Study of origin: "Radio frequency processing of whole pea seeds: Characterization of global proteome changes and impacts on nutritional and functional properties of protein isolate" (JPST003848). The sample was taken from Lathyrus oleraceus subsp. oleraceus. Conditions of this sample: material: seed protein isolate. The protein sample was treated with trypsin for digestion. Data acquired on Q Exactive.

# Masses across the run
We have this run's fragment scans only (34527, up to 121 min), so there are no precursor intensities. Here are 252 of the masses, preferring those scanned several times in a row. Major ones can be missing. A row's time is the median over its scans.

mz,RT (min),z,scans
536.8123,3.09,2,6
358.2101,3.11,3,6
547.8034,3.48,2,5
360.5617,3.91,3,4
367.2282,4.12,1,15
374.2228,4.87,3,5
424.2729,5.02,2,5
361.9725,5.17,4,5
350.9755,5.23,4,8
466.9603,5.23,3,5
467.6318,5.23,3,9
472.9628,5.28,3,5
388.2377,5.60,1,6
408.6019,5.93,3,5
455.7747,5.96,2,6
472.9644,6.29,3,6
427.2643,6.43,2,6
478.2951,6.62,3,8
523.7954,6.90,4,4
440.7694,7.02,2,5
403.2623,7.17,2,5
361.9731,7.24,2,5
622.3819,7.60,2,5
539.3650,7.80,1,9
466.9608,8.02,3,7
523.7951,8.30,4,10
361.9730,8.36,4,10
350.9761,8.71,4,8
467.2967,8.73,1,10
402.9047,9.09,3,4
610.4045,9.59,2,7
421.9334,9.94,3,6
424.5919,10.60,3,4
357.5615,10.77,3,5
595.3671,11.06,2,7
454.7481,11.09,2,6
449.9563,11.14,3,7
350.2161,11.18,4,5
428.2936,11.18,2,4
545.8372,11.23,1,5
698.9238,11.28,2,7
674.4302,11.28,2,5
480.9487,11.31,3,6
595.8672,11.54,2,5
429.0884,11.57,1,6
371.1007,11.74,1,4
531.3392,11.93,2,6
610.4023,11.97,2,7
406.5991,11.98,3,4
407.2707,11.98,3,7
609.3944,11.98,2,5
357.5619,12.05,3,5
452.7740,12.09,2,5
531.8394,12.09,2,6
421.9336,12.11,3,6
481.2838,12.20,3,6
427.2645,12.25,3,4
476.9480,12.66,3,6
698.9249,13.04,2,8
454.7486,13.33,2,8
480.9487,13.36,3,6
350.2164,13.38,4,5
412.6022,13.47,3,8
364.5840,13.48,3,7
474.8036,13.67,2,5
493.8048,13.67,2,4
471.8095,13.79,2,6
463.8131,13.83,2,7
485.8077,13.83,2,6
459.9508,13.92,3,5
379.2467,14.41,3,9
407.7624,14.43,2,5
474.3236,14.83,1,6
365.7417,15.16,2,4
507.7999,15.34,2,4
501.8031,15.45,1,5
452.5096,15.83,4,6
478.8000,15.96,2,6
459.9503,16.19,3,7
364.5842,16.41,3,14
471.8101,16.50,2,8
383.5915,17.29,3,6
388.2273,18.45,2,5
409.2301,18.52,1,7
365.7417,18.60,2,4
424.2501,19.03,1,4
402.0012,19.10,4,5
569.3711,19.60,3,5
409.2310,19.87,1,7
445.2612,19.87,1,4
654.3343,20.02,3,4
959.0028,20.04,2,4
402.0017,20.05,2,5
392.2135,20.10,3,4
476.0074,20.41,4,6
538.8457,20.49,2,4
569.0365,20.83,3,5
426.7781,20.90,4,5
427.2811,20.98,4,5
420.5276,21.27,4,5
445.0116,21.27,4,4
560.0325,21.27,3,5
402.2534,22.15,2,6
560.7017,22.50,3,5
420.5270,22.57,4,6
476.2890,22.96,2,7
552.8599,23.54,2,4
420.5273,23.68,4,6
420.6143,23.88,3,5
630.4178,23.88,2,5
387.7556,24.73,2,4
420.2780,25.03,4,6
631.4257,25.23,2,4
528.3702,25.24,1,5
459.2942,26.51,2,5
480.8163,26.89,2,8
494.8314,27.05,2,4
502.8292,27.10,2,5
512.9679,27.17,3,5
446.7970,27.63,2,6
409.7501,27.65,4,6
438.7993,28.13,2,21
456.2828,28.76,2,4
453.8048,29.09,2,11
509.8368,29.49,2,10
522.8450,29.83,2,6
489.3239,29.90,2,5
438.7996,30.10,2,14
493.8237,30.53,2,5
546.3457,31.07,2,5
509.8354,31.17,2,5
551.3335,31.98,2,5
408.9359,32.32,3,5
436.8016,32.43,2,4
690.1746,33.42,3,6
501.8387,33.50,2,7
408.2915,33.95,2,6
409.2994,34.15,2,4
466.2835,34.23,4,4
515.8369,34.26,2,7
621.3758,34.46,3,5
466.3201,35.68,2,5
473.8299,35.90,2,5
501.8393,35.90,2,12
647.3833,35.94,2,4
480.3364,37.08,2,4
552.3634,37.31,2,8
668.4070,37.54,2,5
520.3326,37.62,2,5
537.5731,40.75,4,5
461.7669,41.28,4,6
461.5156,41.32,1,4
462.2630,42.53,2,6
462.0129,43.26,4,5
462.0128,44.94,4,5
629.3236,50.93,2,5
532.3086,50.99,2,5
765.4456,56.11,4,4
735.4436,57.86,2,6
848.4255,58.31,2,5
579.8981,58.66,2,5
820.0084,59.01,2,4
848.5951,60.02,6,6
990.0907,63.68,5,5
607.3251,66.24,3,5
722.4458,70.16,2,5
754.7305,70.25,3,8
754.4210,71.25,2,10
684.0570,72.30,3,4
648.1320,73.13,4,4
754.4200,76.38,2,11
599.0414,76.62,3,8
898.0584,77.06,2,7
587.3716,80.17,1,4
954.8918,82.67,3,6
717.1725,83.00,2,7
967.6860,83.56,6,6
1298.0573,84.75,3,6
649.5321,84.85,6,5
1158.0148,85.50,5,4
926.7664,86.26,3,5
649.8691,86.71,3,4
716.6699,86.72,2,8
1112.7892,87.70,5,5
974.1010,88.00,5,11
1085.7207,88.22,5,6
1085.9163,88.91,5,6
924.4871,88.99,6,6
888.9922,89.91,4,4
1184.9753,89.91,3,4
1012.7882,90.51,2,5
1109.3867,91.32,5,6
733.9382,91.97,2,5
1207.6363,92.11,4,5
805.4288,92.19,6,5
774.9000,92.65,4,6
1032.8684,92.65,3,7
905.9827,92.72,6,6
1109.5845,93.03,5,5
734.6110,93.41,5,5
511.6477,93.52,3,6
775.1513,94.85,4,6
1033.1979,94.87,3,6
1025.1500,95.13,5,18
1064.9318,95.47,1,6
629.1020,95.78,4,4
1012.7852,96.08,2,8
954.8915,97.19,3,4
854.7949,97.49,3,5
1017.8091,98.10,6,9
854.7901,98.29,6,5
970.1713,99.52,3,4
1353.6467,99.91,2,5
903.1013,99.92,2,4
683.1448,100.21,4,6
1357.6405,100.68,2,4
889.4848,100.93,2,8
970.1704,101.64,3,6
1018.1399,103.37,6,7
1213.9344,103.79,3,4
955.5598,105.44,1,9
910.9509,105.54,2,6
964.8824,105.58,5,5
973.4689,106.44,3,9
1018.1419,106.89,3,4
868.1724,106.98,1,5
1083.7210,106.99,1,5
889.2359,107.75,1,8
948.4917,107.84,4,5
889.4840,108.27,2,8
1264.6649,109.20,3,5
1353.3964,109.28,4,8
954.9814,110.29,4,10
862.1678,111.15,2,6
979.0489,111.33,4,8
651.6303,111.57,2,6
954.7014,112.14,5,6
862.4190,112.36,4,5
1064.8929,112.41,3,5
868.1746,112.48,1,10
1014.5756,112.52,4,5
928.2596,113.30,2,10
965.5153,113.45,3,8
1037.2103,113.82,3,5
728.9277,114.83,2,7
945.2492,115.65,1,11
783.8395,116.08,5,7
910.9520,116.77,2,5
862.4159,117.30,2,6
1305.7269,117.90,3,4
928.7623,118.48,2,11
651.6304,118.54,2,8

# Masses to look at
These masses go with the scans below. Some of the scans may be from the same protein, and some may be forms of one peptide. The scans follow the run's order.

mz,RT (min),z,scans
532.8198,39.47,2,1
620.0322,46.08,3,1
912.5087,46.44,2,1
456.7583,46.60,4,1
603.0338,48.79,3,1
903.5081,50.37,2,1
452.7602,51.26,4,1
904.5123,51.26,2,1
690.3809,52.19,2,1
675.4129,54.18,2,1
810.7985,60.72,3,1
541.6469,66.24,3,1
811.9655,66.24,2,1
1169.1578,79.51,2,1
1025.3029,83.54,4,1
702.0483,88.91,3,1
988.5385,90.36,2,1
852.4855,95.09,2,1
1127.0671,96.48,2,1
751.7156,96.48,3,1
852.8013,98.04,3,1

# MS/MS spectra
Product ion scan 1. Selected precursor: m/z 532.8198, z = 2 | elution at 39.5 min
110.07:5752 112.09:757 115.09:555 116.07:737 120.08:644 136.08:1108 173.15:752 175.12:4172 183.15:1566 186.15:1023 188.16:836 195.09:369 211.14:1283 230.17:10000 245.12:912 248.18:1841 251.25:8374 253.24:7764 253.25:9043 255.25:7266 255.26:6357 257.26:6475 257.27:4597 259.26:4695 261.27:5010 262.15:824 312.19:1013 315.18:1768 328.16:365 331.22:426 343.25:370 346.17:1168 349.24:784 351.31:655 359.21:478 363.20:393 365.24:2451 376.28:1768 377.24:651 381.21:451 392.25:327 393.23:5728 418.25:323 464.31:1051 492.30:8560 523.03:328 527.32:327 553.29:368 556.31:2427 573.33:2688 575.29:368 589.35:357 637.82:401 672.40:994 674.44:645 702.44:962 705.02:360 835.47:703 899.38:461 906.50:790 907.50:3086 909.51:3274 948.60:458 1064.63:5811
Top hit: [TMT6plex]-YVPLTSR, probability 0.99
Explained peaks: 175.12 y1, 262.15 y2, 363.20 y3, 573.33 y5, 672.40 y6, 393.23 b1, 492.30 b2, 589.35 b3, 702.44 b4, 245.12 y2-NH3, 346.17 y3-NH3, 556.31 y5-NH3, 365.24 a1, 464.31 a2, 674.44 a4, 1064.63 p, 312.19 internal PLT, 112.09 R-NH3 immonium, 136.08 Y immonium, 230.17 cleaved tag

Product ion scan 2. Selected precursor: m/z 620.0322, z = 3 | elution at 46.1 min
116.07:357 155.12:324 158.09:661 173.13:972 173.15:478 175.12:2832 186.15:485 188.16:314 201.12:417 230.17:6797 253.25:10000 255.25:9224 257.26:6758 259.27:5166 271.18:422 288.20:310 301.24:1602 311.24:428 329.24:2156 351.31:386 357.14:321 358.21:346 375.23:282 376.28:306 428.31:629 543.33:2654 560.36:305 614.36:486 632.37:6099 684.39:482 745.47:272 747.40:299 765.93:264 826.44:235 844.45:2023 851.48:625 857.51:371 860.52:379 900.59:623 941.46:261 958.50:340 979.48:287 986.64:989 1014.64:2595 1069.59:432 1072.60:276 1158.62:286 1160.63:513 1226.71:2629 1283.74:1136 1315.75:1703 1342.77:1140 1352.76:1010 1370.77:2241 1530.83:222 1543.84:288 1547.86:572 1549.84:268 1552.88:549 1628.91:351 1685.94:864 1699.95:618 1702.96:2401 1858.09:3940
Top hit: [TMT6plex]-VVDK[TMT6plex]NPDGSISIR, probability 0.99
Explained peaks: 175.12 y1, 288.20 y2, 375.23 y3, 632.37 y6, 747.40 y7, 844.45 y8, 958.50 y9, 1315.75 y10, 329.24 b1, 428.31 b2, 543.33 b3, 900.59 b4, 1014.64 b5, 1226.71 b7, 1283.74 b8, 1370.77 b9, 158.09 y1-NH3, 271.18 y2-NH3, 358.21 y3-NH3, 826.44 y8-H2O, 941.46 y9-NH3, 1352.76 b9-H2O, 1552.88 b11-H2O, 301.24 a1, 986.64 a5, 1342.77 a9, 614.36 p-NH3+++, 1858.09 p, 357.14 internal PDGS, 684.39 internal DK[TMT6plex]NP, 230.17 cleaved tag

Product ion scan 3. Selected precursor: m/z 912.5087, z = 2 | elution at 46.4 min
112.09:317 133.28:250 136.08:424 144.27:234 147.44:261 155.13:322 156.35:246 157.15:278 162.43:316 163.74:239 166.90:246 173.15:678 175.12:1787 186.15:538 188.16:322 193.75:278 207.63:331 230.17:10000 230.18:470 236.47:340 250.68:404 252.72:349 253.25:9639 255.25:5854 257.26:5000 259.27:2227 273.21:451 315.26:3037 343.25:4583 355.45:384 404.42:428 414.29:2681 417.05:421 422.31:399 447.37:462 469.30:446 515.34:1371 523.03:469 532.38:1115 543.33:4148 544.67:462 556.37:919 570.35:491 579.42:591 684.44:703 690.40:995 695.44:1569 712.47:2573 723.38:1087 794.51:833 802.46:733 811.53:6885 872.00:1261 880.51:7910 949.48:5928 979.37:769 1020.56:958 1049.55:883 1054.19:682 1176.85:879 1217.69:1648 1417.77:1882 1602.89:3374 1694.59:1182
Top hit: [TMT6plex]-IAEFGSDVPM[Oxidation]K[TMT6plex]R, probability 0.99
Explained peaks: 175.12 y1, 532.38 y2, 343.25 b1, 414.29 b2, 543.33 b3, 690.40 b4, 949.48 b7, 712.47 y4-CH4SO, 811.53 y5-CH4SO, 1217.69 y9-CH4SO, 1417.77 y11-CH4SO, 315.26 a1, 515.34 a3, 880.51 p-CH4SO++, 112.09 R-NH3 immonium, 230.17 cleaved tag

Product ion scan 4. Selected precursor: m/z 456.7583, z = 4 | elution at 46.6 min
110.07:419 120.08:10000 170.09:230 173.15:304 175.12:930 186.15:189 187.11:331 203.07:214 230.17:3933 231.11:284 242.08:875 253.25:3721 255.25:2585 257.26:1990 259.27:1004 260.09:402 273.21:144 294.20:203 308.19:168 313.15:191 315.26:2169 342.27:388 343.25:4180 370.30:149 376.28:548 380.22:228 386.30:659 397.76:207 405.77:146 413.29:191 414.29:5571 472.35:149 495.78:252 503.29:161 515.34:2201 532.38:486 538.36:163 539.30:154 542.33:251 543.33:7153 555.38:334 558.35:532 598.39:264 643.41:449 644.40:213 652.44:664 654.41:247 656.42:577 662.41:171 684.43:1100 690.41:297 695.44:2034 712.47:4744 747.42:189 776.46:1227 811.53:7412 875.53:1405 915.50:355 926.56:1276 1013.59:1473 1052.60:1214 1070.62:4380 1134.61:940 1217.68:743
The same neutral mass as scan 3, at another charge and at about the same time. Shared peaks include that scan's b1, b2, b3, b4, y1 and y2.
Top hit: [TMT6plex]-IAEFGSDVPM[Oxidation]K[TMT6plex]R, probability 0.99
Explained peaks: 175.12 y1, 532.38 y2, 776.46 y4, 875.53 y5, 495.78 y6++, 539.30 y7++, 1134.61 y8, 343.25 b1, 414.29 b2, 543.33 b3, 690.41 b4, 747.42 b5, 712.47 y4-CH4SO, 380.22 y4-NH3++, 811.53 y5-CH4SO, 926.56 y6-CH4SO, 1013.59 y7-CH4SO, 1070.62 y8-CH4SO, 1217.68 y9-CH4SO, 315.26 a1, 386.30 a2, 515.34 a3, 662.41 a4, 203.07 internal SD, 242.08 internal GSD-H2O, 260.09 internal GSD, 120.08 F immonium, 230.17 cleaved tag

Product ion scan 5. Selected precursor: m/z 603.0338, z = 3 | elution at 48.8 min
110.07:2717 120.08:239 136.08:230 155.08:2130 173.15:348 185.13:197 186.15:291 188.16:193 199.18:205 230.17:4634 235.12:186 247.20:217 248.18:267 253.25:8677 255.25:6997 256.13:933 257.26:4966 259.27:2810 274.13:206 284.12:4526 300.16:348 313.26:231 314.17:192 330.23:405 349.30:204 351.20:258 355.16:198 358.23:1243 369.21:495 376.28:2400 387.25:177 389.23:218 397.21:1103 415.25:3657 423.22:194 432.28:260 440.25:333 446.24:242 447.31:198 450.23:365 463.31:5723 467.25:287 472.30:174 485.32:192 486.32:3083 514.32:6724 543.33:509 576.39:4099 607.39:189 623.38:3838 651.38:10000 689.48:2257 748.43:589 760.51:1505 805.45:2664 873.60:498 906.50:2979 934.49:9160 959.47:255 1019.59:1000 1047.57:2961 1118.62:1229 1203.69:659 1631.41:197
Top hit: [TMT6plex]-QGVHPGELAIISK[TMT6plex], probability 0.99
Explained peaks: 376.28 y1, 463.31 y2, 576.39 y3, 689.48 y4, 760.51 y5, 873.60 y6, 358.23 b1, 415.25 b2, 514.32 b3, 651.38 b4, 748.43 b5, 805.45 b6, 934.49 b7, 1118.62 b9, 330.23 a1, 387.25 a2, 486.32 a3, 623.38 a4, 906.50 a7, 155.08 internal PG, 185.13 internal LA, 235.12 internal HP, 284.12 internal PGE, 300.16 internal GEL, 314.17 internal ELA, 397.21 internal PGEL, 110.07 H immonium, 230.17 cleaved tag

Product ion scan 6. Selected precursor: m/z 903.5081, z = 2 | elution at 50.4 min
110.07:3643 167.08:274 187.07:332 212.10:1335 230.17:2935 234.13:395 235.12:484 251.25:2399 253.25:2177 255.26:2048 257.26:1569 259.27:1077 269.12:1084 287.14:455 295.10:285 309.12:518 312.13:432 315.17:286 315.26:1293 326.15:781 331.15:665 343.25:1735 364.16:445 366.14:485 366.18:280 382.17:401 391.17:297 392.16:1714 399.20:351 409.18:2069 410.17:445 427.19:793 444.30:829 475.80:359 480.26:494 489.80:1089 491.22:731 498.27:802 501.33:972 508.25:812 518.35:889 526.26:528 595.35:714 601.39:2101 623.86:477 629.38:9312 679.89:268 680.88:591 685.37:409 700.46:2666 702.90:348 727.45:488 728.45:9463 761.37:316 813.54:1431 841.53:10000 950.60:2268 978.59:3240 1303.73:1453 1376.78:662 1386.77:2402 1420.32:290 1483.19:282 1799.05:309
Top hit: [TMT6plex]-ITGQVLHPNGGTVVNA, probability 0.99
Explained peaks: 343.25 b1, 444.30 b2, 501.33 b3, 629.38 b4, 728.45 b5, 841.53 b6, 978.59 b7, 595.35 b9++, 623.86 b10++, 1303.73 b11, 702.90 b12++, 187.07 y2-NH3, 1386.77 b12-H2O, 315.26 a1, 601.39 a4, 700.46 a5, 813.54 a6, 950.60 a7, 212.10 internal PN, 235.12 internal HP, 269.12 internal PNG, 287.14 internal TGQ, 315.17 internal GGTV, 326.15 internal PNGG, 427.19 internal PNGGT, 526.26 internal PNGGTV, 110.07 H immonium, 230.17 cleaved tag

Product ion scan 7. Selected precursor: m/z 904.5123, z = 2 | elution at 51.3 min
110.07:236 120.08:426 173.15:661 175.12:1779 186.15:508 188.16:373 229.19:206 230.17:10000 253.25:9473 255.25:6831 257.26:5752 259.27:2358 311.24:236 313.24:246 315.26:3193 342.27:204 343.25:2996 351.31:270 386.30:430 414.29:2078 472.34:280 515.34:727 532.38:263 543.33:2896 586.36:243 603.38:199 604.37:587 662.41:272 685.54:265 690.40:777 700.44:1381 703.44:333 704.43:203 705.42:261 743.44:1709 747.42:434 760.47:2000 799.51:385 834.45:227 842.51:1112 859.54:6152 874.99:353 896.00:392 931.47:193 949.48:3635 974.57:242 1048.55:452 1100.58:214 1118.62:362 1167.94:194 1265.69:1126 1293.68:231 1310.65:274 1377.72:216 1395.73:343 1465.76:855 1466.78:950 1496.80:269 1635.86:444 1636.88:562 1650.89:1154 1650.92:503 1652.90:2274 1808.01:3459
Compared with scan 3, the neutral mass is about 15.99 Da lighter. The peaks in common include that scan's b1, b2, b3, b4, b7, y1 and y2.
Top hit: [TMT6plex]-IAEFGSDVPMK[TMT6plex]R, probability 0.99
Explained peaks: 175.12 y1, 532.38 y2, 760.47 y4, 859.54 y5, 974.57 y6, 1118.62 y8, 1265.69 y9, 1465.76 y11, 343.25 b1, 414.29 b2, 543.33 b3, 690.40 b4, 747.42 b5, 834.45 b6, 949.48 b7, 1048.55 b8, 743.44 y4-NH3, 842.51 y5-NH3, 1377.72 y10-NH3, 931.47 b7-H2O, 315.26 a1, 386.30 a2, 515.34 a3, 662.41 a4, 896.00 p-NH3++, 1808.01 p, 586.36 internal PMK[TMT6plex], 120.08 F immonium, 230.17 cleaved tag

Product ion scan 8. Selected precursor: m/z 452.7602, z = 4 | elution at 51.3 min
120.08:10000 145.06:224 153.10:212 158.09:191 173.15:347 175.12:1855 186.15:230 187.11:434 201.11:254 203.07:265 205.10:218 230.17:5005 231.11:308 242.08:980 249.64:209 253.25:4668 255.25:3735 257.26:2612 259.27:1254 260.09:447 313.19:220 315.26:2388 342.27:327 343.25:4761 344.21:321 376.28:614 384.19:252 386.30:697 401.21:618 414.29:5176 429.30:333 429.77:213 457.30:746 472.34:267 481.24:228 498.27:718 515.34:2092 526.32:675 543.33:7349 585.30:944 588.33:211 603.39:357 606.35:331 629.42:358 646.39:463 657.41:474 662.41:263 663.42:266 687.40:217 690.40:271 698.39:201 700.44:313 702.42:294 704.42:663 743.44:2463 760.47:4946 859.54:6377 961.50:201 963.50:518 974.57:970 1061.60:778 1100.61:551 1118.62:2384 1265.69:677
The same neutral mass as scan 7, in a different charge state and at about the same time. Shared peaks include that scan's b3, b4, y1, y4, y5, y6, y8 and y9.
Top hit: [TMT6plex]-IAEFGSDVPMK[TMT6plex]R, probability 0.99
Explained peaks: 175.12 y1, 663.42 y3, 760.47 y4, 859.54 y5, 974.57 y6, 1061.60 y7, 1118.62 y8, 1265.69 y9, 343.25 b1, 414.29 b2, 543.33 b3, 690.40 b4, 158.09 y1-NH3, 646.39 y3-NH3, 743.44 y4-NH3, 1100.61 y8-H2O, 315.26 a1, 386.30 a2, 515.34 a3, 662.41 a4, 145.06 internal GS, 203.07 internal SD, 205.10 internal FG, 242.08 internal GSD-H2O, 260.09 internal GSD, 120.08 F immonium, 230.17 cleaved tag
Likely co-fragmented peptide: [TMT6plex]-GGLSIISPPER/3 at m/z 452.27, with 344.21 b2, 401.21 y3, 457.30 b3, 498.27 y4, 585.30 y5, 657.41 b5, 698.39 y6

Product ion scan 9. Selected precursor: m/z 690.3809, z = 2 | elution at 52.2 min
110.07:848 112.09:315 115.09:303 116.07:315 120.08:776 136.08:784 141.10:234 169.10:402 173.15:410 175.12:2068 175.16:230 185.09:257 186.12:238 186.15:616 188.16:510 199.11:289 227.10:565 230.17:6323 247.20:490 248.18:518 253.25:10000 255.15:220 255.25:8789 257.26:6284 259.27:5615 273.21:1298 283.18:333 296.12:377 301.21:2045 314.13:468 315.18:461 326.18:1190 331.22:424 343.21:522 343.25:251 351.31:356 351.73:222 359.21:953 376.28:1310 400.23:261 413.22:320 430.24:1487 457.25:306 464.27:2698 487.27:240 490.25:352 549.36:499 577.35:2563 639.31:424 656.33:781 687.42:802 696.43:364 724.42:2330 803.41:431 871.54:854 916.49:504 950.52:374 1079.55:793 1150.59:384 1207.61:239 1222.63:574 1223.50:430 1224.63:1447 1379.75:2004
Top hit: [TMT6plex]-AYLFPESPAR, probability 0.99
Explained peaks: 175.12 y1, 343.21 y3, 430.24 y4, 656.33 y6, 803.41 y7, 916.49 y8, 1079.55 y9, 301.21 b1, 464.27 b2, 577.35 b3, 724.42 b4, 950.52 b6, 326.18 y3-NH3, 413.22 y4-NH3, 639.31 y6-NH3, 273.21 a1, 549.36 a3, 696.43 a4, 1379.75 p, 296.12 internal PES-H2O, 314.13 internal PES, 112.09 R-NH3 immonium, 120.08 F immonium, 136.08 Y immonium, 230.17 cleaved tag

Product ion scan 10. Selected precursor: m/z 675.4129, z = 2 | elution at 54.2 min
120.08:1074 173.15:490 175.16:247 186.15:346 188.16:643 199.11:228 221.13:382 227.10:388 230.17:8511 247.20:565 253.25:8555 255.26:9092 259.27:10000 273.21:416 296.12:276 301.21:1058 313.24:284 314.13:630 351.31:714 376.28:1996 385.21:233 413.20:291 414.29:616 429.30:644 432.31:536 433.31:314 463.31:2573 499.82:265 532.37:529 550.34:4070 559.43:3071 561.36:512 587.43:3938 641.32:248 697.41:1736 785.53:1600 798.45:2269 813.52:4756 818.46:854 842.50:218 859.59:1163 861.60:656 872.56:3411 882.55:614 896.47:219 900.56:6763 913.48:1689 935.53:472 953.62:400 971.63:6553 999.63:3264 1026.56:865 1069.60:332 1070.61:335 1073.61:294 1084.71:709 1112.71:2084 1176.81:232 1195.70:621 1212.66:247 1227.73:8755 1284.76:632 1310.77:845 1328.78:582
Top hit: [TMT6plex]-AIFAADVGK[TMT6plex], probability 0.60
Explained peaks: 376.28 y1, 532.37 y3, 301.21 b1, 414.29 b2, 561.36 b3, 818.46 b6, 273.21 a1, 120.08 F immonium, 230.17 cleaved tag

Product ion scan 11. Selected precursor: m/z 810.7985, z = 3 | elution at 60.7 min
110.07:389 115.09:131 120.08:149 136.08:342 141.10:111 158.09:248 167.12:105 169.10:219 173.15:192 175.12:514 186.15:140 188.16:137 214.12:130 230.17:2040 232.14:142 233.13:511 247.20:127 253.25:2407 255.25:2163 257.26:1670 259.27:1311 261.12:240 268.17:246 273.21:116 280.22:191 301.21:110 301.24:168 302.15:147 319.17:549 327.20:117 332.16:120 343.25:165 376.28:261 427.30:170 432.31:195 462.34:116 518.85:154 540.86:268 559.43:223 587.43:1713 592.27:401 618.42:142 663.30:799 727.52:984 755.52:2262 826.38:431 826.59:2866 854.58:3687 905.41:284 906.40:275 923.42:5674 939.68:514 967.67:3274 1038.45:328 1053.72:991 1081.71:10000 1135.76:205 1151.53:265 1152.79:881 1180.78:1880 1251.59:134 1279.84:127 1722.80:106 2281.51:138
Top hit: [TMT6plex]-K[TMT6plex]PAVINVVIDPYAGSESGR, probability 0.99
Explained peaks: 175.12 y1, 232.14 y2, 319.17 y3, 592.27 y6, 663.30 y7, 332.16 y7++, 826.38 y8, 923.42 y9, 1038.45 y10, 1151.53 y11, 587.43 b1, 755.52 b3, 854.58 b4, 967.67 b5, 1081.71 b6, 1180.78 b7, 1279.84 b8, 158.09 y1-NH3, 302.15 y3-NH3, 905.41 y9-H2O, 906.40 y9-NH3, 559.43 a1, 727.52 a3, 826.59 a4, 939.68 a5, 1053.72 a6, 1152.79 a7, 141.10 internal PA-CO, 169.10 internal PA, 214.12 internal NV, 233.13 internal PY-CO, 261.12 internal PY, 268.17 internal PAV, 327.20 internal VIN, 136.08 Y immonium, 230.17 cleaved tag

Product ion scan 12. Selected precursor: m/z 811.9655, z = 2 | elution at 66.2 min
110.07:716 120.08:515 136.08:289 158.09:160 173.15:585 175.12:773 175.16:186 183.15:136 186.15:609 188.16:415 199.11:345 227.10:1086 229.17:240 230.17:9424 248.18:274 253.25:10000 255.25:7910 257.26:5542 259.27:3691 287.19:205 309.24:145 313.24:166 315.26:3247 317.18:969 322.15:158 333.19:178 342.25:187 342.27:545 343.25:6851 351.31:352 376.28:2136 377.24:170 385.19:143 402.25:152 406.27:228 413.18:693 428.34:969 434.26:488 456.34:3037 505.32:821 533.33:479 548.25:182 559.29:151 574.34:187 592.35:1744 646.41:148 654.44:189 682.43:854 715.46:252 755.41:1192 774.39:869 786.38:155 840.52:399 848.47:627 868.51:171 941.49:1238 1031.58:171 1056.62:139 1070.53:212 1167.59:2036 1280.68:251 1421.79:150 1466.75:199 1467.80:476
Top hit: [TMT6plex]-LLPEWYSEK[TMT6plex], probability 0.99
Explained peaks: 376.28 y1, 505.32 y2, 592.35 y3, 755.41 y4, 941.49 y5, 1070.53 y6, 1167.59 y7, 1280.68 y8, 343.25 b1, 456.34 b2, 682.43 b4, 868.51 b5, 1031.58 b6, 574.34 y3-H2O, 315.26 a1, 428.34 a2, 654.44 a4, 840.52 a5, 413.18 internal PEW, 136.08 Y immonium, 230.17 cleaved tag
Likely co-fragmented peptide: [TMT6plex]-GFVISDWQGIDR/2 at m/z 811.43, with 175.12 y1, 434.26 b2, 533.33 b3, 646.41 b4, 774.39 y6, 848.47 b6

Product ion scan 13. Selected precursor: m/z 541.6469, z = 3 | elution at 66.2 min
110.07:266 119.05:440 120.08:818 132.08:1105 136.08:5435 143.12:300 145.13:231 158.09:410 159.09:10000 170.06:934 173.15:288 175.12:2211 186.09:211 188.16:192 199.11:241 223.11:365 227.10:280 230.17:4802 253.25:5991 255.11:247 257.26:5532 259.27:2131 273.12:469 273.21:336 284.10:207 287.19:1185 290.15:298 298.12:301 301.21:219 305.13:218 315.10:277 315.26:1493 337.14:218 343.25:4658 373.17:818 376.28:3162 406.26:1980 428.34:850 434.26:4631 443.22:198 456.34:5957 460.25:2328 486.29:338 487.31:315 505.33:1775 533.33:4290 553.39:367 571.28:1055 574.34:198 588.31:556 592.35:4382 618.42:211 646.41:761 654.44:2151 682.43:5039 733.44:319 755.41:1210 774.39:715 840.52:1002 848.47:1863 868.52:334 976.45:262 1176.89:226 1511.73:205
Same neutral mass as scan 12, at another charge and at about the same time. The peaks in common include that scan's b1, b2, b4, b5, y1, y3 and y4.
Top hit: [TMT6plex]-LLPEWYSEK[TMT6plex], probability 0.99
Explained peaks: 376.28 y1, 592.35 y3, 755.41 y4, 343.25 b1, 456.34 b2, 553.39 b3, 682.43 b4, 868.52 b5, 487.31 y2-H2O, 574.34 y3-H2O, 315.26 a1, 428.34 a2, 654.44 a4, 840.52 a5, 199.11 internal PE-CO, 227.10 internal PE, 136.08 Y immonium, 159.09 W immonium, 230.17 cleaved tag
Likely co-fragmented peptide: [TMT6plex]-GFVISDWQGIDR/3 at m/z 541.29, with 175.12 y1, 290.15 y2, 434.26 b2, 460.25 y4, 533.33 b3, 588.31 y5, 646.41 b4, 733.44 b5, 774.39 y6, 848.47 b6, 976.45 y8

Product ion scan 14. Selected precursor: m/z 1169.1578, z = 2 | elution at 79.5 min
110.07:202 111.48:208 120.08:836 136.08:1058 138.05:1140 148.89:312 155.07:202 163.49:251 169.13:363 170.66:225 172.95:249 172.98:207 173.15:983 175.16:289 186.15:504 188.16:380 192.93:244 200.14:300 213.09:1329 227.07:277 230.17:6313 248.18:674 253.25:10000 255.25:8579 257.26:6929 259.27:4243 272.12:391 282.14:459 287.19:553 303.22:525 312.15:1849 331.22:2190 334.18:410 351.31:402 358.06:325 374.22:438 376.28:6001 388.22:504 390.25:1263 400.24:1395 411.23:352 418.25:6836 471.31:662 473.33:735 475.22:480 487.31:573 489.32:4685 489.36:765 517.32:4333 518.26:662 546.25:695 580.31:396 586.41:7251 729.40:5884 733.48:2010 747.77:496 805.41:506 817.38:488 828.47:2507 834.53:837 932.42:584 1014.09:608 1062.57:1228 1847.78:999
Top hit: [TMT6plex]-TSVPDVYAVGDVATFPLK[TMT6plex], probability 0.99
Explained peaks: 376.28 y1, 489.36 y2, 586.41 y3, 733.48 y4, 834.53 y5, 331.22 b1, 418.25 b2, 517.32 b3, 729.40 b5, 828.47 b6, 1062.57 b8, 400.24 b2-H2O, 303.22 a1, 390.25 a2, 489.32 a3, 213.09 internal PD, 272.12 internal VGD, 312.15 internal VPD, 334.18 internal VYA, 411.23 internal VPDV, 475.22 internal PDVY, 546.25 internal PDVYA, 120.08 F immonium, 136.08 Y immonium, 230.17 cleaved tag

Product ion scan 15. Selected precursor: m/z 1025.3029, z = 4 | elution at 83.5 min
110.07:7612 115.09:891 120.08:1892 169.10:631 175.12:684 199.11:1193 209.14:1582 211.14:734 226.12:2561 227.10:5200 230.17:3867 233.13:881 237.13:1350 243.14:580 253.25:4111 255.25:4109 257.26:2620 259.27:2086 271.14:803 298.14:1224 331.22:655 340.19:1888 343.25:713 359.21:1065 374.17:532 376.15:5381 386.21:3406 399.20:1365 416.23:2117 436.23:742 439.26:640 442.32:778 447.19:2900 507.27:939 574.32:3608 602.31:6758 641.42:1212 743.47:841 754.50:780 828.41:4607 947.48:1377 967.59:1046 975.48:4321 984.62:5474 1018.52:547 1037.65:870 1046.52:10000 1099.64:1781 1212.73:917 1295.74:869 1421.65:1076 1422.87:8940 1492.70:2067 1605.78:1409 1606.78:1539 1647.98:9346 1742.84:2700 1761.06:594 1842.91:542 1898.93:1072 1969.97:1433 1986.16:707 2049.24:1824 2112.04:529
Top hit: [TMT6plex]-EGWPEFAPYDAIHVGAAAPEIPQPLIDQLK[TMT6plex]PGGR, probability 0.99
Explained peaks: 175.12 y1, 386.21 y4, 743.47 y5, 984.62 y7, 1099.64 y8, 1212.73 y9, 1422.87 y11, 1647.98 y13, 1761.06 y14, 359.21 b1, 416.23 b2, 602.31 b3, 828.41 b5, 975.48 b6, 1046.52 b7, 1421.65 b10, 1492.70 b11, 1605.78 b12, 1742.84 b13, 1898.93 b15, 1969.97 b16, 2112.04 b18, 967.59 y7-NH3, 331.22 a1, 574.32 a3, 947.48 a6, 1018.52 a7, 169.10 internal AP, 199.11 internal PE-CO, 209.14 internal HV-CO, 211.14 internal IP, 226.12 internal PQ, 227.10 internal PE, 237.13 internal HV, 271.14 internal GAAA, 298.14 internal APE, 340.19 internal PEI, 374.17 internal PEF, 376.15 internal PYD, 439.26 internal PLID, 447.19 internal APYD, 110.07 H immonium, 120.08 F immonium, 230.17 cleaved tag, 1606.78 b12 13C

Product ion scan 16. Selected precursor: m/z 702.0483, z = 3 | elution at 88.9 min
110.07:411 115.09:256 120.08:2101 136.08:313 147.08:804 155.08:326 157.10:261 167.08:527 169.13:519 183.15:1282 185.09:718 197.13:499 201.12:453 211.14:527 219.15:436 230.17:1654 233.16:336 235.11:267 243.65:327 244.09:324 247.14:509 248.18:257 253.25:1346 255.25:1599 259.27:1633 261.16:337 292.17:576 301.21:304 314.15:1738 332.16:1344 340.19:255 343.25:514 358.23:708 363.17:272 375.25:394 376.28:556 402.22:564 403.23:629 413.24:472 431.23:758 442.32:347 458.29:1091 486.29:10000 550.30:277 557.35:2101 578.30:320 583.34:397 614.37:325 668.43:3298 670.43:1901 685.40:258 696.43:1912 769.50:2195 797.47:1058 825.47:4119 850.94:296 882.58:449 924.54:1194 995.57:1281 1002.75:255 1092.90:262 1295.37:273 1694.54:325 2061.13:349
Top hit: [TMT6plex]-AGQPIEVAPSFVFLASNQ, probability 0.99
Explained peaks: 147.08 y1, 301.21 b1, 358.23 b2, 486.29 b3, 583.34 b4, 696.43 b5, 825.47 b6, 924.54 b7, 995.57 b8, 244.09 y2-NH3, 458.29 a3, 668.43 a5, 797.47 a6, 314.15 internal PSF-H2O, 332.16 internal PSF, 340.19 internal PIE, 413.24 internal IEVA, 431.23 internal PSFV, 578.30 internal PSFVF, 120.08 F immonium, 230.17 cleaved tag

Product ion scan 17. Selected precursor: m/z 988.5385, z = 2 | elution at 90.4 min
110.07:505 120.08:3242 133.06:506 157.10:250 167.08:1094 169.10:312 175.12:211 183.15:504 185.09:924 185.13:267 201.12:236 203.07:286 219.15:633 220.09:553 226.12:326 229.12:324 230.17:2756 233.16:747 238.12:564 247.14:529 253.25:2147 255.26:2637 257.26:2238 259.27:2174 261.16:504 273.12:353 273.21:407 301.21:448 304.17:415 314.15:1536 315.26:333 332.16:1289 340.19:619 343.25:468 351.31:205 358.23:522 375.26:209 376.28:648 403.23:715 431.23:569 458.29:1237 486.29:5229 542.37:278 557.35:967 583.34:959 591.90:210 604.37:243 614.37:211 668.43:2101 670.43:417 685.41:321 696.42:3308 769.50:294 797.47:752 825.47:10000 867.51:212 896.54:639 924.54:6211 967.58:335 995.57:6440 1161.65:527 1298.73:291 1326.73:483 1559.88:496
Compared with scan 16, this peptide measures about 128.06 Da lighter. The peaks in common include that scan's b1, b2, b3, b4, b5, b6, b7 and b8.
Top hit: [TMT6plex]-AGQPIEVAPSFVFLASN, probability 0.99
Explained peaks: 133.06 y1, 220.09 y2, 301.21 b1, 358.23 b2, 486.29 b3, 583.34 b4, 696.42 b5, 825.47 b6, 924.54 b7, 995.57 b8, 1326.73 b11, 203.07 y2-NH3, 273.12 y3-H2O, 1161.65 b10-H2O, 273.21 a1, 458.29 a3, 668.43 a5, 797.47 a6, 896.54 a7, 967.58 a8, 1298.73 a11, 157.10 internal PS-CO, 167.08 internal PS-H2O, 169.10 internal AP, 185.09 internal PS, 185.13 internal LA, 201.12 internal EV-CO, 219.15 internal FV-CO, 226.12 internal QP, 229.12 internal EV, 233.16 internal FL-CO, 247.14 internal FV, 261.16 internal FL, 314.15 internal PSF-H2O, 332.16 internal PSF, 340.19 internal PIE, 431.23 internal PSFV, 120.08 F immonium, 230.17 cleaved tag

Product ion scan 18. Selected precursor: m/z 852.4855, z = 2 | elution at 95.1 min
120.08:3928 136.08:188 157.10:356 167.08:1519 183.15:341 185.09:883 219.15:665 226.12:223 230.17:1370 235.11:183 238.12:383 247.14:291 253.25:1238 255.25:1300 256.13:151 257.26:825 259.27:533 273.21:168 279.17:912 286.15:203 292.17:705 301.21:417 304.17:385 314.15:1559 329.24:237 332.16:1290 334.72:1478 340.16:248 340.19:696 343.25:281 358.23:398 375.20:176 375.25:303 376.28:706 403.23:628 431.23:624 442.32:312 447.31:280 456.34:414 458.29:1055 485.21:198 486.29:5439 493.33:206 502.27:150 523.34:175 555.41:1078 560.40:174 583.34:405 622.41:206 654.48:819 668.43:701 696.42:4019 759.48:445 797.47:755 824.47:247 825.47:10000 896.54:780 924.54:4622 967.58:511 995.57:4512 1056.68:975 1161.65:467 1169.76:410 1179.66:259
Against scan 17, the neutral mass is about 272.11 Da lighter. Shared peaks include that scan's b1, b2, b3, b4, b5, b6, b7 and b8.
Top hit: [TMT6plex]-AGQPIEVAPSFVFL, probability 0.99
Explained peaks: 279.17 y2, 301.21 b1, 358.23 b2, 486.29 b3, 583.34 b4, 696.42 b5, 825.47 b6, 924.54 b7, 995.57 b8, 1179.66 b10, 1161.65 b10-H2O, 273.21 a1, 458.29 a3, 668.43 a5, 797.47 a6, 896.54 a7, 967.58 a8, 157.10 internal PS-CO, 167.08 internal PS-H2O, 185.09 internal PS, 219.15 internal FV-CO, 226.12 internal QP, 235.11 internal SF, 238.12 internal APS-H2O, 247.14 internal FV, 256.13 internal APS, 314.15 internal PSF-H2O, 332.16 internal PSF, 340.19 internal PIE, 431.23 internal PSFV, 120.08 F immonium, 230.17 cleaved tag

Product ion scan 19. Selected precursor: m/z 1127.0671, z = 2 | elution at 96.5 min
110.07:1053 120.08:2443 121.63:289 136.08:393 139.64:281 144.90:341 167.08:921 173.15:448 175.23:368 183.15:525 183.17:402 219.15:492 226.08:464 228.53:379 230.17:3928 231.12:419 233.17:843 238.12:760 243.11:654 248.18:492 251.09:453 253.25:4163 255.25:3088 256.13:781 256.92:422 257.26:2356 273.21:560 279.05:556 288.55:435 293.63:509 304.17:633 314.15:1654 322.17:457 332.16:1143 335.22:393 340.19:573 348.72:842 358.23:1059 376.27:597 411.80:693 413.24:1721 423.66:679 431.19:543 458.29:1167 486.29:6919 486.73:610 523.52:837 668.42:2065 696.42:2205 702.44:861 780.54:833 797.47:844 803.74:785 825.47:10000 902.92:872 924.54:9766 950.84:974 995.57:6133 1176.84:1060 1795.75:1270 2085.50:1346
Relative to scan 16, this peptide measures about 149.00 Da heavier. The peaks in common include scan 16's b2, b3, b5, b6, b7 and b8.
Top hit: [+229.1629]-AGQPIEVAPSFVFLASNQC[+45.9877], probability 0.75
Explained peaks: 358.23 b2, 486.29 b3, 696.42 b5, 825.47 b6, 924.54 b7, 995.57 b8, 279.05 y2-NH3, 273.21 a1, 458.29 a3, 668.42 a5, 797.47 a6, 238.12 internal APS-H2O, 243.11 internal NQ, 256.13 internal APS, 314.15 internal PSF-H2O, 332.16 internal PSF, 340.19 internal PIE, 413.24 internal IEVA, 120.08 F immonium, 230.17 cleaved tag

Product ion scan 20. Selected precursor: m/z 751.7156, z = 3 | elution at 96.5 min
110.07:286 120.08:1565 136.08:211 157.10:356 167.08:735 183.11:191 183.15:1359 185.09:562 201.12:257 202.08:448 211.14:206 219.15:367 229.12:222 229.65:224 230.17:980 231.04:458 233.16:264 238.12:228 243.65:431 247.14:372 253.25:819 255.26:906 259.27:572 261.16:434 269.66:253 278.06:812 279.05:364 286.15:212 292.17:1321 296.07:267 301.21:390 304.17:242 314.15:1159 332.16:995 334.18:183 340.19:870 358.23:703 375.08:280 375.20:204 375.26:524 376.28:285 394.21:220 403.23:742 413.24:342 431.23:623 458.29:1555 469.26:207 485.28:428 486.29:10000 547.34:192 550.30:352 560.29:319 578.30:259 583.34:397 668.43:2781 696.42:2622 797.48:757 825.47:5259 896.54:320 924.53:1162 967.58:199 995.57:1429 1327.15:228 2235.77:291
Compared with scan 16, the neutral mass is about 149.00 Da heavier. Recurring here: scan 16's b1, b2, b3, b4, b5, b6, b7 and b8. Shifted by that mass: scan 16's y1 to 296.07 (y2 here).
Top hit: [+229.1629]-AGQPIEVAPSFVFLASNQC[+45.9877], probability 0.90
Explained peaks: 296.07 y2, 301.21 b1, 358.23 b2, 486.29 b3, 583.34 b4, 696.42 b5, 825.47 b6, 924.53 b7, 995.57 b8, 278.06 y2-H2O, 279.05 y2-NH3, 469.26 b3-NH3, 458.29 a3, 668.43 a5, 797.48 a6, 896.54 a7, 967.58 a8, 157.10 internal PS-CO, 167.08 internal PS-H2O, 183.15 internal PI-CO, 185.09 internal PS, 201.12 internal EV-CO, 202.08 internal SN, 211.14 internal PI, 219.15 internal FV-CO, 229.12 internal EV, 233.16 internal FL-CO, 247.14 internal FV, 261.16 internal FL, 314.15 internal PSF-H2O, 332.16 internal PSF, 334.18 internal SFV, 340.19 internal PIE, 394.21 internal FVF, 413.24 internal IEVA, 431.23 internal PSFV, 578.30 internal PSFVF, 120.08 F immonium, 230.17 cleaved tag

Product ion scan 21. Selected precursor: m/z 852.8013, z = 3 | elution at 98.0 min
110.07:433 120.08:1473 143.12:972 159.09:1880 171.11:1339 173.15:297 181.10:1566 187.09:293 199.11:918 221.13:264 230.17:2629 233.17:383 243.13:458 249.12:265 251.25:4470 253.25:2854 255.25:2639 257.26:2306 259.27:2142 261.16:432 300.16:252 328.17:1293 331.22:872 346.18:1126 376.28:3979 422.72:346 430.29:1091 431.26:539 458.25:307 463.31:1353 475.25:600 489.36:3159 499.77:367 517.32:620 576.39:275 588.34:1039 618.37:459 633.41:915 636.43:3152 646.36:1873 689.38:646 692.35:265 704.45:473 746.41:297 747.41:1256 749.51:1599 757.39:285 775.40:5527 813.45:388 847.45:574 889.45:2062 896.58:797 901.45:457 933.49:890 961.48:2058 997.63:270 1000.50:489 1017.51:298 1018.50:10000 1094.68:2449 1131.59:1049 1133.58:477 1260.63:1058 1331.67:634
Top hit: [TMT6plex]-TVSEEWGIEAMPTFLFLK[TMT6plex], probability 0.99
Explained peaks: 376.28 y1, 489.36 y2, 636.43 y3, 749.51 y4, 896.58 y5, 997.63 y6, 1094.68 y7, 331.22 b1, 430.29 b2, 517.32 b3, 646.36 b4, 775.40 b5, 961.48 b6, 1018.50 b7, 1131.59 b8, 1260.63 b9, 1331.67 b10, 757.39 b5-H2O, 1000.50 b7-H2O, 618.37 a4, 747.41 a5, 933.49 a6, 143.12 internal GI-CO, 171.11 internal GI, 181.10 internal PT-H2O, 199.11 internal PT, 221.13 internal TF-CO, 233.17 internal FL-CO, 243.13 internal IE, 249.12 internal TF, 261.16 internal FL, 300.16 internal GIE, 328.17 internal PTF-H2O, 346.18 internal PTF, 120.08 F immonium, 159.09 W immonium, 230.17 cleaved tag

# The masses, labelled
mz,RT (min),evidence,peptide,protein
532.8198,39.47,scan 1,[TMT6plex]-YVPLTSR,Protein-L-isoaspartate O-methyltransferase (A0A9D4WQK1)
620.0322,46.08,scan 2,[TMT6plex]-VVDK[TMT6plex]NPDGSISIR,Protein-L-isoaspartate O-methyltransferase (A0A9D4WQK1)
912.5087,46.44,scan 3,[TMT6plex]-IAEFGSDVPM[Oxidation]K[TMT6plex]R,NADPH-dependent aldehyde reductase 1 (A0A9D4XPH4)
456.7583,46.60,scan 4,[TMT6plex]-IAEFGSDVPM[Oxidation]K[TMT6plex]R,NADPH-dependent aldehyde reductase 1 (A0A9D4XPH4)
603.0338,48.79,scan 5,[TMT6plex]-QGVHPGELAIISK[TMT6plex],Monodehydroascorbate reductase (Q40977)
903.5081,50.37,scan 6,[TMT6plex]-ITGQVLHPNGGTVVNA,NADPH-dependent aldehyde reductase 1 (A0A9D4XPH4)
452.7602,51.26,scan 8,[TMT6plex]-IAEFGSDVPMK[TMT6plex]R,NADPH-dependent aldehyde reductase 1 (A0A9D4XPH4)
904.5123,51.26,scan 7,[TMT6plex]-IAEFGSDVPMK[TMT6plex]R,NADPH-dependent aldehyde reductase 1 (A0A9D4XPH4)
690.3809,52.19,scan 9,[TMT6plex]-AYLFPESPAR,Monodehydroascorbate reductase (Q40977)
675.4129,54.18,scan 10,[TMT6plex]-AIFAADVGK[TMT6plex] (uncertain),"Monodehydroascorbate reductase (Q40977), if the peptide is right"
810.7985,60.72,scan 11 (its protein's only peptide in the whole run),[TMT6plex]-K[TMT6plex]PAVINVVIDPYAGSESGR,2-hydroxyacyl-CoA lyase (A0A9D5BAV7) (rests on one peptide)
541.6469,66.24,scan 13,[TMT6plex]-LLPEWYSEK[TMT6plex],Monodehydroascorbate reductase (Q40977)
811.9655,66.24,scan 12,[TMT6plex]-LLPEWYSEK[TMT6plex],Monodehydroascorbate reductase (Q40977)
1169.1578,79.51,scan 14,[TMT6plex]-TSVPDVYAVGDVATFPLK[TMT6plex],Monodehydroascorbate reductase (Q40977)
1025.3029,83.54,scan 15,[TMT6plex]-EGWPEFAPYDAIHVGAAAPEIPQPLIDQLK[TMT6plex]PGGR,Protein-L-isoaspartate O-methyltransferase (A0A9D4WQK1)
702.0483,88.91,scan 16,[TMT6plex]-AGQPIEVAPSFVFLASNQ,NADPH-dependent aldehyde reductase 1 (A0A9D4XPH4)
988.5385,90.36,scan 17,[TMT6plex]-AGQPIEVAPSFVFLASN,NADPH-dependent aldehyde reductase 1 (A0A9D4XPH4)
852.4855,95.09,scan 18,[TMT6plex]-AGQPIEVAPSFVFL,NADPH-dependent aldehyde reductase 1 (A0A9D4XPH4)
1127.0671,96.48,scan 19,[+229.1629]-AGQPIEVAPSFVFLASNQC[+45.9877] (uncertain),"NADPH-dependent aldehyde reductase 1 (A0A9D4XPH4), if the peptide is right"
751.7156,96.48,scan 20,[+229.1629]-AGQPIEVAPSFVFLASNQC[+45.9877],NADPH-dependent aldehyde reductase 1 (A0A9D4XPH4)
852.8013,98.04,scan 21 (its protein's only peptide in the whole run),[TMT6plex]-TVSEEWGIEAMPTFLFLK[TMT6plex],Thioredoxin h (Q8GUR9) (rests on one peptide)

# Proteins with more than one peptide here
- Scans 1, 2 and 15: 3 peptides of Protein-L-isoaspartate O-methyltransferase (KIW84_053486, A0A9D4WQK1). These scans cover residues 212-245, 259-271 and 278-284 of its 291 residues.
- Scans 3, 4, 6, 7, 8, 16, 17, 18 and 20: 6 peptides of NADPH-dependent aldehyde reductase 1 (KIW84_030484, A0A9D4XPH4). These scans cover residues 244-274 and 278-293 of its 293 residues. Scan 19 may belong here too.
- Scans 5, 9, 12, 13 and 14: 4 peptides of Monodehydroascorbate reductase (Q40977). These scans cover residues 26-38, 52-61, 76-84 and 286-303 of its 433 residues. Scan 10 may belong here too.